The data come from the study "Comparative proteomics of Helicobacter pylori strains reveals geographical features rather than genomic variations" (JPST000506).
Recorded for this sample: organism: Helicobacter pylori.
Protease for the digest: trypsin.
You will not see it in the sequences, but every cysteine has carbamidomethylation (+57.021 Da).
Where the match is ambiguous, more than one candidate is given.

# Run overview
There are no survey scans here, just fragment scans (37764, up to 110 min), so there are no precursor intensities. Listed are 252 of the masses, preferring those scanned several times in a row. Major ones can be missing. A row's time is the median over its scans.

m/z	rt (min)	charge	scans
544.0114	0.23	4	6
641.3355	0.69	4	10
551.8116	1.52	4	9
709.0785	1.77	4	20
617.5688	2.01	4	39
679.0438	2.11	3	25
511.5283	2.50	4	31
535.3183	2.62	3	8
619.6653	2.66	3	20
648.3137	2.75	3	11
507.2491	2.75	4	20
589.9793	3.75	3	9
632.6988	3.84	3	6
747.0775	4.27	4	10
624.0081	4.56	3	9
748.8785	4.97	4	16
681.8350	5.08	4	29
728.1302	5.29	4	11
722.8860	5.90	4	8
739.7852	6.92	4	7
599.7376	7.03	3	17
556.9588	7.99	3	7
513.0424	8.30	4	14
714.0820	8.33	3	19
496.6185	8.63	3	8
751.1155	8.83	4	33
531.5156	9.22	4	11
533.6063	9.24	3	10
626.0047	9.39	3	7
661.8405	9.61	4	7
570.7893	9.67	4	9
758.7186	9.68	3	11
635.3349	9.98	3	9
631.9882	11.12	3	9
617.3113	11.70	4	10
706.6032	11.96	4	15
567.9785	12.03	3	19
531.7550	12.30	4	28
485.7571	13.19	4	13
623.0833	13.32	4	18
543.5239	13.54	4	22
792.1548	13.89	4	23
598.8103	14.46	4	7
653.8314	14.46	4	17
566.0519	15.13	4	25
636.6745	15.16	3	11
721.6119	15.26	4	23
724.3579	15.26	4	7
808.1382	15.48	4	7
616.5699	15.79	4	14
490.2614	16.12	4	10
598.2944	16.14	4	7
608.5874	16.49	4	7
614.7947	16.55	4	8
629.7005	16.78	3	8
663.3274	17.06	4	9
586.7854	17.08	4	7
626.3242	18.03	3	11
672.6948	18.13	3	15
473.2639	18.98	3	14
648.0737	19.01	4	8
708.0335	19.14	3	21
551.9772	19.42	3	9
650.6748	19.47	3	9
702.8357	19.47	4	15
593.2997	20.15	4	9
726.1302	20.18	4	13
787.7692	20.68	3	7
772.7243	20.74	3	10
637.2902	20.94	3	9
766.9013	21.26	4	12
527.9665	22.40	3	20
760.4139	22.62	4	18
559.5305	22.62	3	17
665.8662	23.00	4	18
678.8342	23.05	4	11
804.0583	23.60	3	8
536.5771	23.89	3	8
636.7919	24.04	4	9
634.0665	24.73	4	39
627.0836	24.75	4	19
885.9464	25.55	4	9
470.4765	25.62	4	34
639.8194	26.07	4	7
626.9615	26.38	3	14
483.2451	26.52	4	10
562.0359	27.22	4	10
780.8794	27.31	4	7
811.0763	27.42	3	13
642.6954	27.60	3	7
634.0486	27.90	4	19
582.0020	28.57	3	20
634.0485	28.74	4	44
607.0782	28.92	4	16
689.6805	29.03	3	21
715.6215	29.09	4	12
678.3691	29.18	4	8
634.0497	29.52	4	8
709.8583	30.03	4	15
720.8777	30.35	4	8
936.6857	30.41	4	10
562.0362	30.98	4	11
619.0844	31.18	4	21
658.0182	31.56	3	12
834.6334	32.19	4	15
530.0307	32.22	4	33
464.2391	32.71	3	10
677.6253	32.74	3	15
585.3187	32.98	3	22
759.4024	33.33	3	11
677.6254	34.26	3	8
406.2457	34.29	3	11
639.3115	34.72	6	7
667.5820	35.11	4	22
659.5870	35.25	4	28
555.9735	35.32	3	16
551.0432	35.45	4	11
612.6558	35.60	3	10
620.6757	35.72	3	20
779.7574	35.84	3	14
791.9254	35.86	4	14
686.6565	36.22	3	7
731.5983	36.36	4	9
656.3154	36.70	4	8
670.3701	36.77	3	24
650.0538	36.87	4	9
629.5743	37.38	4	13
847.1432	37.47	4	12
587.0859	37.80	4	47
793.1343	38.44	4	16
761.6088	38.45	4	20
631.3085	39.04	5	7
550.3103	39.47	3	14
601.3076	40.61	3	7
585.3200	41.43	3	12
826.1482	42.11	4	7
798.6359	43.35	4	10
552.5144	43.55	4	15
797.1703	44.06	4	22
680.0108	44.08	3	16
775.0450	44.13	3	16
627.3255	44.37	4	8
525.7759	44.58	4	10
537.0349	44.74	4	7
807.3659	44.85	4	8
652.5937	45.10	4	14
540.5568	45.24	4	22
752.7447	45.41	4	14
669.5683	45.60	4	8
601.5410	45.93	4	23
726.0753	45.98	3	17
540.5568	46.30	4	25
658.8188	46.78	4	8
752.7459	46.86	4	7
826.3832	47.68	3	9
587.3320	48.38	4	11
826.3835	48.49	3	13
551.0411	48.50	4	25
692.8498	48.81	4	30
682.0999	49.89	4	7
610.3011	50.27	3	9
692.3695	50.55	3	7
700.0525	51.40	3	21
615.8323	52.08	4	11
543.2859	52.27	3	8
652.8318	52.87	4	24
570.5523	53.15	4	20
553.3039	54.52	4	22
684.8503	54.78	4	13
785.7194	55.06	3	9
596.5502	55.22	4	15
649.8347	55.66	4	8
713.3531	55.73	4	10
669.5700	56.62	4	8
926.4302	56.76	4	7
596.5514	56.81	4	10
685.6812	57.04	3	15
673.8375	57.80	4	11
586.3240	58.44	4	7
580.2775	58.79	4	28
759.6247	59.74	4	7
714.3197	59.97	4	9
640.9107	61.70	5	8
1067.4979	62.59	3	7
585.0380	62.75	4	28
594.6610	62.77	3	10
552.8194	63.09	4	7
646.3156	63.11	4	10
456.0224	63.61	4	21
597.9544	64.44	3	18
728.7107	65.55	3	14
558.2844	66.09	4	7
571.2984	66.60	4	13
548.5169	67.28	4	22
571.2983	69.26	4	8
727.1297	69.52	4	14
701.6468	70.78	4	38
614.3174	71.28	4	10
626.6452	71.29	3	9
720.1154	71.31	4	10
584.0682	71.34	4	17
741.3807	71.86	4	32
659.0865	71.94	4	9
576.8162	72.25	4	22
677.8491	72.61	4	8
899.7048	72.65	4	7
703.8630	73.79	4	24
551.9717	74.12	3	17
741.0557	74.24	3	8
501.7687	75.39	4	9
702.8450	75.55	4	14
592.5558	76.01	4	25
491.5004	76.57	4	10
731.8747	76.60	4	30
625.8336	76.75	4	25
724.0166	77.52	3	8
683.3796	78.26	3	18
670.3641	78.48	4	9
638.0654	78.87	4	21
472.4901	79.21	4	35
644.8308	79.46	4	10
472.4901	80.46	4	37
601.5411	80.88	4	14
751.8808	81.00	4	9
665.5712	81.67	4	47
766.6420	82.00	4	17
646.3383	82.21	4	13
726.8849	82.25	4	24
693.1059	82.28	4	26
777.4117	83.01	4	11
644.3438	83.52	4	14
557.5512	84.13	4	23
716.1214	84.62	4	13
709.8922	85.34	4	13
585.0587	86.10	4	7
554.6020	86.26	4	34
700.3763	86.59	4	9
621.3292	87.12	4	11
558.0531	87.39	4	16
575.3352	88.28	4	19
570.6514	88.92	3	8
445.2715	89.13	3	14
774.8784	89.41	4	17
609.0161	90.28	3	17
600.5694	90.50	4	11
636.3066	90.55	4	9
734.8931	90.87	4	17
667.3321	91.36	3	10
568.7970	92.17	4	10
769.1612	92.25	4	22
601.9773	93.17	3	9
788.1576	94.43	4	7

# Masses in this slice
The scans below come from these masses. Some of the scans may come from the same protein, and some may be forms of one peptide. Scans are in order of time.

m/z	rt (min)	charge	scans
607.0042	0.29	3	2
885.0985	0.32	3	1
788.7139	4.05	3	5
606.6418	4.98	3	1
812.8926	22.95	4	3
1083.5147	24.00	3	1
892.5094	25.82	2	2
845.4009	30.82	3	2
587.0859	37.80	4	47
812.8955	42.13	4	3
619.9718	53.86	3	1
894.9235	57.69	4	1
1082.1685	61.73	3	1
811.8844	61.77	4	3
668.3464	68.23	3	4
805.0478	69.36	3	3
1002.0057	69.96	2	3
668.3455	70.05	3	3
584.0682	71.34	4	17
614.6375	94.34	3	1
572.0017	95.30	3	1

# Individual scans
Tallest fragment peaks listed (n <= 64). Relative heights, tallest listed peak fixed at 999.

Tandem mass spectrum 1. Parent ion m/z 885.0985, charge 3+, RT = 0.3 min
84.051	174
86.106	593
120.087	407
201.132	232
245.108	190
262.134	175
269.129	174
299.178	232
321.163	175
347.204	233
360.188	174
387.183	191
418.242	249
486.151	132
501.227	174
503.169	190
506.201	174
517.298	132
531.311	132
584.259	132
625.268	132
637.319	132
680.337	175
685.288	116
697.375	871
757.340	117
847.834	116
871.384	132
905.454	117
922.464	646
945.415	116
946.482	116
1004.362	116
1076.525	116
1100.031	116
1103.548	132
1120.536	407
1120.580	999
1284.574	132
Putative peptide: GGFIALSQMGDANASIPTPQPVYYR, probability 0.60
From: Urease subunit beta (ureB, P69996), if the peptide is right
Peak labels:
680.337  y5-17
697.375  y5
905.454  b9
922.464  y7
1103.548  y9-17
1120.580  y9

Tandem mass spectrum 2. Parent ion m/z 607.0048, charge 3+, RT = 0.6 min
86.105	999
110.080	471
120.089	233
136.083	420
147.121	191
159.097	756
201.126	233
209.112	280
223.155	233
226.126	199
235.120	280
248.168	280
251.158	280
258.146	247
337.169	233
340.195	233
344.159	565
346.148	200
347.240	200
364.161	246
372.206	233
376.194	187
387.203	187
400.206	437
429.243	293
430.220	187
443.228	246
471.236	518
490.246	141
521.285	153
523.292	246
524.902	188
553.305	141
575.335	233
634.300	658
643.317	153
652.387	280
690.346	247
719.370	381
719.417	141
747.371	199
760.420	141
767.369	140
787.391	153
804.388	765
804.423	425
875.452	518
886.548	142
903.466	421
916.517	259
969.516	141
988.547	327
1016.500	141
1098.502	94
Putative peptide: RNEAYIGVLIDDLVTK, probability 0.90
From: tRNA uridine 5-carboxymethylaminomethyl modification enzyme MnmG (mnmG, Q9ZML9)
Peak labels:
337.169  y6-17^2
372.206  a3
443.228  b8-18^2
471.236  b4
575.335  y5
634.300  b5
747.371  b6
804.388  b7
903.466  b8
916.517  y8

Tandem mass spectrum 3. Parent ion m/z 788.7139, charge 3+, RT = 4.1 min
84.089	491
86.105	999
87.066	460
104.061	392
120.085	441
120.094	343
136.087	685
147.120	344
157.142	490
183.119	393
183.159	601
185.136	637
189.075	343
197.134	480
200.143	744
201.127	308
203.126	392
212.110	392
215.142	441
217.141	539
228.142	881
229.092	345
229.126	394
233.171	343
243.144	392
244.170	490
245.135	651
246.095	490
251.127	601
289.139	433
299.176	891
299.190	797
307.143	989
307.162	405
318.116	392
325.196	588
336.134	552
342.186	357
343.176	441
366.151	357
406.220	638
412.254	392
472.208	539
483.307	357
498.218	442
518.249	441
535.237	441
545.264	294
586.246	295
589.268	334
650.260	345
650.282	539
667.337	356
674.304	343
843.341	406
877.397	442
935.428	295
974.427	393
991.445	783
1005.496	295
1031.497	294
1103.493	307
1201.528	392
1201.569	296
Putative peptide: ALNIVFMGMGEPLNNLDEVCK, probability 0.90
From: Dual-specificity RNA methyltransferase RlmN (rlmN, O25970)
Peak labels:
299.176  b3
307.143  y2
412.254  b4
650.282  y5
877.397  y7
974.427  y8-17
991.445  y8
1201.569  y10

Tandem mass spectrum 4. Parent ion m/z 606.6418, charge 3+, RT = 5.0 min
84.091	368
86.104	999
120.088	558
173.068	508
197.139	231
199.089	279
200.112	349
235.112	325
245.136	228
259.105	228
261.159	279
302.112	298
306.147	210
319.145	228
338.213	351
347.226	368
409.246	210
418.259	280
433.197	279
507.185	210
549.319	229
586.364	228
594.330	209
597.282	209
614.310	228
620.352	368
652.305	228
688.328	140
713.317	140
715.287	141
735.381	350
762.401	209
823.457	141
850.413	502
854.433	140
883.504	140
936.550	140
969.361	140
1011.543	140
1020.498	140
Putative peptide: (pyro)-QILAQGGFGLDDAMASIK, probability 0.99
From: Oxidoreductase (AM496_06840, A0ABD4B4F4)
Peak labels:
319.145  internal GGFG
338.213  b3
347.226  y3
409.246  b4
418.259  y4
549.319  y5
594.330  b6
620.352  y6
735.381  y7
850.413  y8
1020.498  y10

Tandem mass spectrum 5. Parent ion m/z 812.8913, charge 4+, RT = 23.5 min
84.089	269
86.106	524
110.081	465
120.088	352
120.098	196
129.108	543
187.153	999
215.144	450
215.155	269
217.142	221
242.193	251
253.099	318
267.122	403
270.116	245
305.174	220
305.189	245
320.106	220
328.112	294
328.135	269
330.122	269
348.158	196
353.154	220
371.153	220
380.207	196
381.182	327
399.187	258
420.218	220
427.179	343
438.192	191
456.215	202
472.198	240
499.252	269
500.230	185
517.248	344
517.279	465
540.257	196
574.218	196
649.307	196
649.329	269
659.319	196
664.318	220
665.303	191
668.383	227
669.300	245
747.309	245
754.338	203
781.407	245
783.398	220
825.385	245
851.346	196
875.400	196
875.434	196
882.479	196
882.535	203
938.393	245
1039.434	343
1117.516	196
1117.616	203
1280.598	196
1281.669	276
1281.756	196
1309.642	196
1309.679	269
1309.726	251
Putative peptide: IRPQTIAAEDTLHDMGIFSITSSDSQAMGR, probability 0.60
From: Urease subunit beta (ureB, P69996), if the peptide is right
Peak labels:
242.193  a2
649.307  y6
747.309  y7-17
781.407  b14^2
875.434  b16^2
938.393  y9
1039.434  y10
1309.726  b12

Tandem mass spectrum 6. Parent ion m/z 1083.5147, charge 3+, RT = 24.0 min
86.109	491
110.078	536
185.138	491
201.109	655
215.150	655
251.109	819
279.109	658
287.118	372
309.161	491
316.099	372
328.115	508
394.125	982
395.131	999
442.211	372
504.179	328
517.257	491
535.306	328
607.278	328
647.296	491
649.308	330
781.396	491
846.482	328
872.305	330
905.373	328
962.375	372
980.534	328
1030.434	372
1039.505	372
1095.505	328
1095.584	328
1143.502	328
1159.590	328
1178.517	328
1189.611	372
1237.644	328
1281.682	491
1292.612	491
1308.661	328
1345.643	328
Putative peptide: IRPQTIAAEDTLHDMGIFSITSSDSQAMGR, probability 0.60
From: Urease subunit beta (ureB, P69996), if the peptide is right
Peak labels:
649.308  y6
781.396  b14^2
980.534  b9
1095.584  b10

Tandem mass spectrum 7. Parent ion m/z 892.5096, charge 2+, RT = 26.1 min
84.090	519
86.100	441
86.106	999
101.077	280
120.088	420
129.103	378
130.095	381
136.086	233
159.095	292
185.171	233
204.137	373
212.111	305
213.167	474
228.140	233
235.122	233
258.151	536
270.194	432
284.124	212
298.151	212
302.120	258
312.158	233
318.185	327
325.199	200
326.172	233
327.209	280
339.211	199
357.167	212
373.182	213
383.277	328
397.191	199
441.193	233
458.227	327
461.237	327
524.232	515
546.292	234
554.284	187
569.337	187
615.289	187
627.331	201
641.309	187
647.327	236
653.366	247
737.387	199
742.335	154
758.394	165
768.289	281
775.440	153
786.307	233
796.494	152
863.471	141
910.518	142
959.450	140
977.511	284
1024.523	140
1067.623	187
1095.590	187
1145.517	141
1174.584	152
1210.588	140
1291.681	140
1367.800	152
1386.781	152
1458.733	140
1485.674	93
Putative peptide: KVGILVWDLITEVNGK, probability 0.90
From: HtrA (htrA, A0A5P6A7K8)
Peak labels:
86.100  immonium L/I
129.103  y1-18
159.095  immonium W
204.137  y2
318.185  y3
546.292  y5
647.327  y6
796.494  b7
1367.800  b12
1386.781  y12

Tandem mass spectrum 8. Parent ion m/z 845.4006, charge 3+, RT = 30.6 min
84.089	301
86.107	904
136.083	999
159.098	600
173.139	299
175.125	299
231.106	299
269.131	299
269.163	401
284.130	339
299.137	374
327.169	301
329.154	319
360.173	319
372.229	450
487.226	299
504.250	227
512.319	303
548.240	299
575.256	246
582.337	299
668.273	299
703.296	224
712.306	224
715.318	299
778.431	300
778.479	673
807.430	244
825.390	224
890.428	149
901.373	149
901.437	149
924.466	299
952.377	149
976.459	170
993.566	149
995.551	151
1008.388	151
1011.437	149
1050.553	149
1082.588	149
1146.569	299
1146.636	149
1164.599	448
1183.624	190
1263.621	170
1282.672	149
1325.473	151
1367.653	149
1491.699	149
Putative peptide: unknown

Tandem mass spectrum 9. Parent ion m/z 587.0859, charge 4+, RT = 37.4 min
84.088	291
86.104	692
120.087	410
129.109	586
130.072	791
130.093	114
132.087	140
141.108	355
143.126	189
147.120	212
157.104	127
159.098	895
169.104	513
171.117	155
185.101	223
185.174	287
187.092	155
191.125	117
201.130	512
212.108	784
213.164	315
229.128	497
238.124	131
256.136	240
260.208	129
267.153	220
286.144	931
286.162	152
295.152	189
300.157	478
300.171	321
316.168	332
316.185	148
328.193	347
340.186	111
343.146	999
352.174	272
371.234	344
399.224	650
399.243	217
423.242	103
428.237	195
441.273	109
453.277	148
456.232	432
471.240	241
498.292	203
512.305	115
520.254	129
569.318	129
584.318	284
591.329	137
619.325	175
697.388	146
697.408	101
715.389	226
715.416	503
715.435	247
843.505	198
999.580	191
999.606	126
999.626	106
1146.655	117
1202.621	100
Putative peptide: VADLVLWSPAFFGVKPNMIIK, probability 0.90
From: Urease subunit beta (ureB, P69996)
Peak labels:
286.144  b3
399.224  b4
498.292  b5
715.416  y6
843.505  y7
999.606  y9
1146.655  y10

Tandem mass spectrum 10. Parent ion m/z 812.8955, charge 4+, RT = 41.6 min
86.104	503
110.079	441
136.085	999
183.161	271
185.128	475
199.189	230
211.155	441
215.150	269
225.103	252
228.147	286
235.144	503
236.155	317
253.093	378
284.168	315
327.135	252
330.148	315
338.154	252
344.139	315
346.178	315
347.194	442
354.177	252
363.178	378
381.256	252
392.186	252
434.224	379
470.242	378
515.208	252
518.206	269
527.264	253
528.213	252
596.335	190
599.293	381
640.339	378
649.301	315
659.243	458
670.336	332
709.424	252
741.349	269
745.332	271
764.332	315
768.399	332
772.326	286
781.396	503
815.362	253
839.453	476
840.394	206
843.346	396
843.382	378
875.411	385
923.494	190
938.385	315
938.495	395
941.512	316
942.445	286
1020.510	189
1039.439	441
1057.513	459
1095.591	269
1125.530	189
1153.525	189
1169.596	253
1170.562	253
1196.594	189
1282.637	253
Putative peptide: IRPQTIAAEDTLHDMGIFSITSSDSQAMGR, probability 0.90
From: Urease subunit beta (ureB, P69996)
Peak labels:
363.178  y3
434.224  y4
596.335  b5
649.301  y6
709.424  b6
741.349  y14-18^2
764.332  y7
781.396  b14^2
875.411  b16^2
938.385  y9
1039.439  y10
1095.591  b10
1196.594  b11

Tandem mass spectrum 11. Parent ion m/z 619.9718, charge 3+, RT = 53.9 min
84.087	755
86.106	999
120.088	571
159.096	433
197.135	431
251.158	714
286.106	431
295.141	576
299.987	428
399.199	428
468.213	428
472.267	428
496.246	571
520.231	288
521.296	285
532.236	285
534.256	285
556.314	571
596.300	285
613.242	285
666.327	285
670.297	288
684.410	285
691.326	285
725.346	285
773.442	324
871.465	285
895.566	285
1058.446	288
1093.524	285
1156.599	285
Putative peptide: NLTNLMLNMM(ox)AVFDSK, probability 0.25; NLTNLMLNM(ox)MAVFDSK, probability 0.25; NLTNLM(ox)LNMMAVFDSK, probability 0.05
From: Outer membrane beta-barrel protein (RGC53_07320, A0AAW8XEP3), if the peptide is right
Peak labels (first sequence):
496.246  y4
556.314  b5
1058.446  y9

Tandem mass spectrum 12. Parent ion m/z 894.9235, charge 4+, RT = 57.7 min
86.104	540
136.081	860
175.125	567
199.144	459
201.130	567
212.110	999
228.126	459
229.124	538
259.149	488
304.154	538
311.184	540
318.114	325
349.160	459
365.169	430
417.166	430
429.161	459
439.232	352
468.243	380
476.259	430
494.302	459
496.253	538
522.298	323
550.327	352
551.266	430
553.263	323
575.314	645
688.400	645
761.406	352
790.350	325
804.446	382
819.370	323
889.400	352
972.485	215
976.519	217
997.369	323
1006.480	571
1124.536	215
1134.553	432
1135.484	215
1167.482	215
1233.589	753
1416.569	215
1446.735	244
Putative peptide: YDPSHPDANAQGYVAYPNVNAVVEMADLVEATR, probability 0.60
From: Flagellar basal-body rod protein FlgC (flgC, A0A1A9H2Y0), if the peptide is right
Peak labels:
575.314  y5
688.400  y6
1134.553  y10
1416.569  b13

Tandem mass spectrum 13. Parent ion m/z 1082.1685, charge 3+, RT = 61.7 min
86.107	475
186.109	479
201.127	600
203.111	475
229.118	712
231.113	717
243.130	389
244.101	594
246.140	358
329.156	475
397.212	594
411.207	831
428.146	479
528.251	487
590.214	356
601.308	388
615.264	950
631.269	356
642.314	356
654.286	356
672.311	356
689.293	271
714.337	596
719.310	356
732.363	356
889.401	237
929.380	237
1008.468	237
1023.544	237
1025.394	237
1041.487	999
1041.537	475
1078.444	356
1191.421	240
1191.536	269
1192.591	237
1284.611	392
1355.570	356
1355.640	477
Putative peptide: TEIQEAYENIDIEDLIANEPMVVSMSYK, probability 0.90
From: DNA gyrase subunit A (gyrA, A0A6S6P8U6)
Peak labels:
397.212  y3
528.251  y4
672.311  b6
714.337  y6
1191.536  b10
1284.611  y11
1355.640  y12

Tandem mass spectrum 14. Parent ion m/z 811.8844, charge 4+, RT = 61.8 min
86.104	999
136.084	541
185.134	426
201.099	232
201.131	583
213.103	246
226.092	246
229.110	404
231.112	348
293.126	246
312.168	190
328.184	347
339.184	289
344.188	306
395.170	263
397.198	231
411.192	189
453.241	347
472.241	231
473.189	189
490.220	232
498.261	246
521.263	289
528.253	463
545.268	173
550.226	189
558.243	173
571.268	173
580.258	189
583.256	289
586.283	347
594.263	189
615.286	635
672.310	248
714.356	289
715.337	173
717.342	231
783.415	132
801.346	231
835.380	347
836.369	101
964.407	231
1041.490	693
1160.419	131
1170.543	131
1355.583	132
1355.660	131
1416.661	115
Same neutral mass as scan 13, in a different charge state and at about the same time. The peaks in common include scan 13's b6, y4 and y12.
Putative peptide: TEIQEAYENIDIEDLIANEPMVVSMSYK, probability 0.90
From: DNA gyrase subunit A (gyrA, A0A6S6P8U6)
Peak labels:
344.188  b3
472.241  b4
473.189  internal DIED
521.263  y9^2
528.253  y4
615.286  y5
672.310  b6
714.356  y6
835.380  b7
964.407  b8
1170.543  y10
1355.660  y12

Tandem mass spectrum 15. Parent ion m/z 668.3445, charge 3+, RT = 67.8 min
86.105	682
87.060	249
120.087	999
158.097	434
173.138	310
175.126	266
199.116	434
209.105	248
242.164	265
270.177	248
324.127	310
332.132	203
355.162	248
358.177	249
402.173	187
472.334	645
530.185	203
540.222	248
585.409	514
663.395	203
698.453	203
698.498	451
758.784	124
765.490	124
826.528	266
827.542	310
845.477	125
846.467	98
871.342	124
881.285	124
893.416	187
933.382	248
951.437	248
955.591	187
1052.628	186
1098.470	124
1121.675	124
Putative peptide: EPDFSFNNPEQLLALIR, probability 0.90
From: NYN domain-containing protein (F7218_05405, A0A7K1P1D0)
Peak labels:
585.409  y5
698.498  y6
933.382  b8-18
955.591  y8
1052.628  y9

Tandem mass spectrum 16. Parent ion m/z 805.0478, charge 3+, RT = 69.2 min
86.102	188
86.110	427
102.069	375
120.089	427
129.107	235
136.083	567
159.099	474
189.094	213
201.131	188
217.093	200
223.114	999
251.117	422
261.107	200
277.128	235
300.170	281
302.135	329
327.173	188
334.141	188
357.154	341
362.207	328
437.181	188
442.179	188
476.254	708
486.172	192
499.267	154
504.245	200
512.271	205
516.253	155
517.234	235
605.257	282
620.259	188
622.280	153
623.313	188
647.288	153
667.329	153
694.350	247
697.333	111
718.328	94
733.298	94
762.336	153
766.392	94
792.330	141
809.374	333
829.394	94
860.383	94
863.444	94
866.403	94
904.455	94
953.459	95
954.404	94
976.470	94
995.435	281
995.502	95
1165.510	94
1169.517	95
Putative peptide: SYISTYGLEFSGLWDAFNSQK, probability 0.90
From: Outer membrane protein (B0X69_01485, A0A4Y4X4Z1)
Peak labels:
362.207  y3
623.313  y5
694.350  y6
809.374  y7

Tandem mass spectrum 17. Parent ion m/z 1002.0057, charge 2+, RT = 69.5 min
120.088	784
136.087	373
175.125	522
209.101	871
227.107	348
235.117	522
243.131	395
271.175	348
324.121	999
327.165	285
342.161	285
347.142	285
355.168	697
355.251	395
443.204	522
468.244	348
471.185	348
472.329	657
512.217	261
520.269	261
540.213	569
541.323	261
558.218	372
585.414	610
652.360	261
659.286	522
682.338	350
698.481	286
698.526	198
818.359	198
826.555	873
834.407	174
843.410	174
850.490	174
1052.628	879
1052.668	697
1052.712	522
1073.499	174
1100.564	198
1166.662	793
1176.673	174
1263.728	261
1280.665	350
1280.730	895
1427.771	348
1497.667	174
Putative peptide: EPDFSFNNPEQLLALIR, probability 0.90
From: NYN domain-containing protein (F7218_05405, A0A7K1P1D0)
Peak labels:
271.175  y2-17
324.121  b3-18
468.244  internal PEQL
471.185  b4-18
472.329  y4
558.218  b5-18
585.414  y5
698.481  y6
826.555  y7
1052.628  y9
1263.728  y11-17
1280.730  y11

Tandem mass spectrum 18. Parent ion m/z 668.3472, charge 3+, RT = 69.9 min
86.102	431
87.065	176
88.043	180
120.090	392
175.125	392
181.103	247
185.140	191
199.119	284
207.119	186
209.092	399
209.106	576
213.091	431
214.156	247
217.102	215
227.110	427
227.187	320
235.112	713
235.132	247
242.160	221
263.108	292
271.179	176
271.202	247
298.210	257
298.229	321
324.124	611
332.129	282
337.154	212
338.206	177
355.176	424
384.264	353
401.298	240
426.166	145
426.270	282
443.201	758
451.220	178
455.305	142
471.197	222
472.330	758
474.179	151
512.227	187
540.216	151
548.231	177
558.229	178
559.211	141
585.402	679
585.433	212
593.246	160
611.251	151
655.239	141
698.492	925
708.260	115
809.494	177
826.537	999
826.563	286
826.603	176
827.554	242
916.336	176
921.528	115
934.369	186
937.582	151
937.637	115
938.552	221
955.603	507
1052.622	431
The same precursor as scan 15, but 2 min later. Shared peaks include scan 15's y5, y6 and y8.
Putative peptide: EPDFSFNNPEQLLALIR, probability 0.90
From: NYN domain-containing protein (F7218_05405, A0A7K1P1D0)
Peak labels:
209.092  b2-18
271.179  y2-17
324.124  b3-18
384.264  y3-17
401.298  y3
455.305  y4-17
471.197  b4-18
472.330  y4
558.229  b5-18
585.402  y5
698.492  y6
826.563  y7
934.369  b8-17
937.582  y8-18
938.552  y8-17
955.603  y8

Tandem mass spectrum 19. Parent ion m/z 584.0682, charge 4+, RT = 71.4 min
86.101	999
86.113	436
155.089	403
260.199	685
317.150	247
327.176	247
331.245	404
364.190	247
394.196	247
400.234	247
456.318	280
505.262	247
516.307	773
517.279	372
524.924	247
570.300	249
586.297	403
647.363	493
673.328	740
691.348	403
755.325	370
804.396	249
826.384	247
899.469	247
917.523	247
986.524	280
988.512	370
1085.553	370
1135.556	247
Putative peptide: KLGSMSSLISMIPGLGNMANALK, probability 0.90
From: Signal recognition particle protein (ffh, A0AAW8XE50)
Peak labels:
260.199  y2
516.307  y5
517.279  b5
586.297  b6-18
647.363  y6
673.328  b7-18
691.348  b7
917.523  b9
986.524  b10-18
988.512  y10
1085.553  b22-17^2

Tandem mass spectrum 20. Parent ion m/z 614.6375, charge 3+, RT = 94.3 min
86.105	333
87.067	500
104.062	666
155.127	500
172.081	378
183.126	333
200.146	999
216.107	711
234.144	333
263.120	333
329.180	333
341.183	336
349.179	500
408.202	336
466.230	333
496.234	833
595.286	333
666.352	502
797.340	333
Putative peptide: NLTNLMLNMMAVFDSK, probability 0.90
From: Outer membrane beta-barrel protein (RGC53_07320, A0AAW8XEP3)
Peak labels:
234.144  y2
329.180  b3
496.234  y4
666.352  y6

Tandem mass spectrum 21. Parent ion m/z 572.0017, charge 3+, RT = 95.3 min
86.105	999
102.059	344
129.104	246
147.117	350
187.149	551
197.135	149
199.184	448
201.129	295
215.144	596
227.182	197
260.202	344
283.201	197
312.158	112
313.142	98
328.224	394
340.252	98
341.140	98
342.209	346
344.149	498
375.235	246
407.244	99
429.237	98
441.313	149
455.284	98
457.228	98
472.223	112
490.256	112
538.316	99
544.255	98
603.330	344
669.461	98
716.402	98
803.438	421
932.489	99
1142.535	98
Putative peptide: TLLILDLESILDDLK, probability 0.99
From: Chemotaxis protein CheV3 (cheV3, O25154)
Peak labels:
129.104  y1-18
260.202  y2
328.224  b3
344.149  internal LDD
429.237  internal SILD
441.313  b4
455.284  internal LILD
457.228  internal ILDD
490.256  y4
538.316  y14^3
603.330  y5
803.438  y7
932.489  y8

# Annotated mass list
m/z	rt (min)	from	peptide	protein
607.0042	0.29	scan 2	RNEAYIGVLIDDLVTK	mnmG
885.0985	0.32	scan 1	GGFIALSQMGDANASIPTPQPVYYR (uncertain)	ureB, if the peptide is right
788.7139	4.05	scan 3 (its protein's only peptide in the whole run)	ALNIVFMGMGEPLNNLDEVCK	rlmN (rests on one peptide)
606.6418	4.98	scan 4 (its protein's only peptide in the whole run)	(pyro)-QILAQGGFGLDDAMASIK	Oxidoreductase (A0ABD4B4F4) (rests on one peptide)
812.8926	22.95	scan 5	IRPQTIAAEDTLHDMGIFSITSSDSQAMGR (uncertain)	ureB, if the peptide is right
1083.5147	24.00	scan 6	IRPQTIAAEDTLHDMGIFSITSSDSQAMGR (uncertain)	ureB, if the peptide is right
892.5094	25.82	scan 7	KVGILVWDLITEVNGK	htrA
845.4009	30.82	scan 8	unknown	-
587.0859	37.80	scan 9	VADLVLWSPAFFGVKPNMIIK	ureB
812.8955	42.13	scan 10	IRPQTIAAEDTLHDMGIFSITSSDSQAMGR	ureB
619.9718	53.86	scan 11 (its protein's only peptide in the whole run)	NLTNLMLNMM(ox)AVFDSK (only a guess)	Outer membrane beta-barrel protein (A0AAW8XEP3), if the peptide is right (rests on one peptide)
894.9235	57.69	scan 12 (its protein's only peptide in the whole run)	YDPSHPDANAQGYVAYPNVNAVVEMADLVEATR (uncertain)	flgC, if the peptide is right (rests on one peptide)
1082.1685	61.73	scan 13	TEIQEAYENIDIEDLIANEPMVVSMSYK	gyrA
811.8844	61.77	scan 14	TEIQEAYENIDIEDLIANEPMVVSMSYK	gyrA
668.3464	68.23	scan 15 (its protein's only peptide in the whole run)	EPDFSFNNPEQLLALIR	NYN domain-containing protein (A0A7K1P1D0) (rests on one peptide)
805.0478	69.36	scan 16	SYISTYGLEFSGLWDAFNSQK	Outer membrane protein (A0A4Y4X4Z1)
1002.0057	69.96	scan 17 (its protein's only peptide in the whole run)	EPDFSFNNPEQLLALIR	NYN domain-containing protein (A0A7K1P1D0) (rests on one peptide)
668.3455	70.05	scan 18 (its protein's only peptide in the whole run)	EPDFSFNNPEQLLALIR	NYN domain-containing protein (A0A7K1P1D0) (rests on one peptide)
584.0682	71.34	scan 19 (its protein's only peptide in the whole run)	KLGSMSSLISMIPGLGNMANALK	ffh (rests on one peptide)
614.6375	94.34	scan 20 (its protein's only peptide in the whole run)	NLTNLMLNMMAVFDSK	Outer membrane beta-barrel protein (A0AAW8XEP3) (rests on one peptide)
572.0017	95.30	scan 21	TLLILDLESILDDLK	cheV3

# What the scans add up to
- Scans 9 and 10: 2 peptides of Urease subunit beta (ureB, P69996). These scans cover residues 339-368 and 431-451 of its 569 residues. Scans 1, 5 and 6 may belong here too.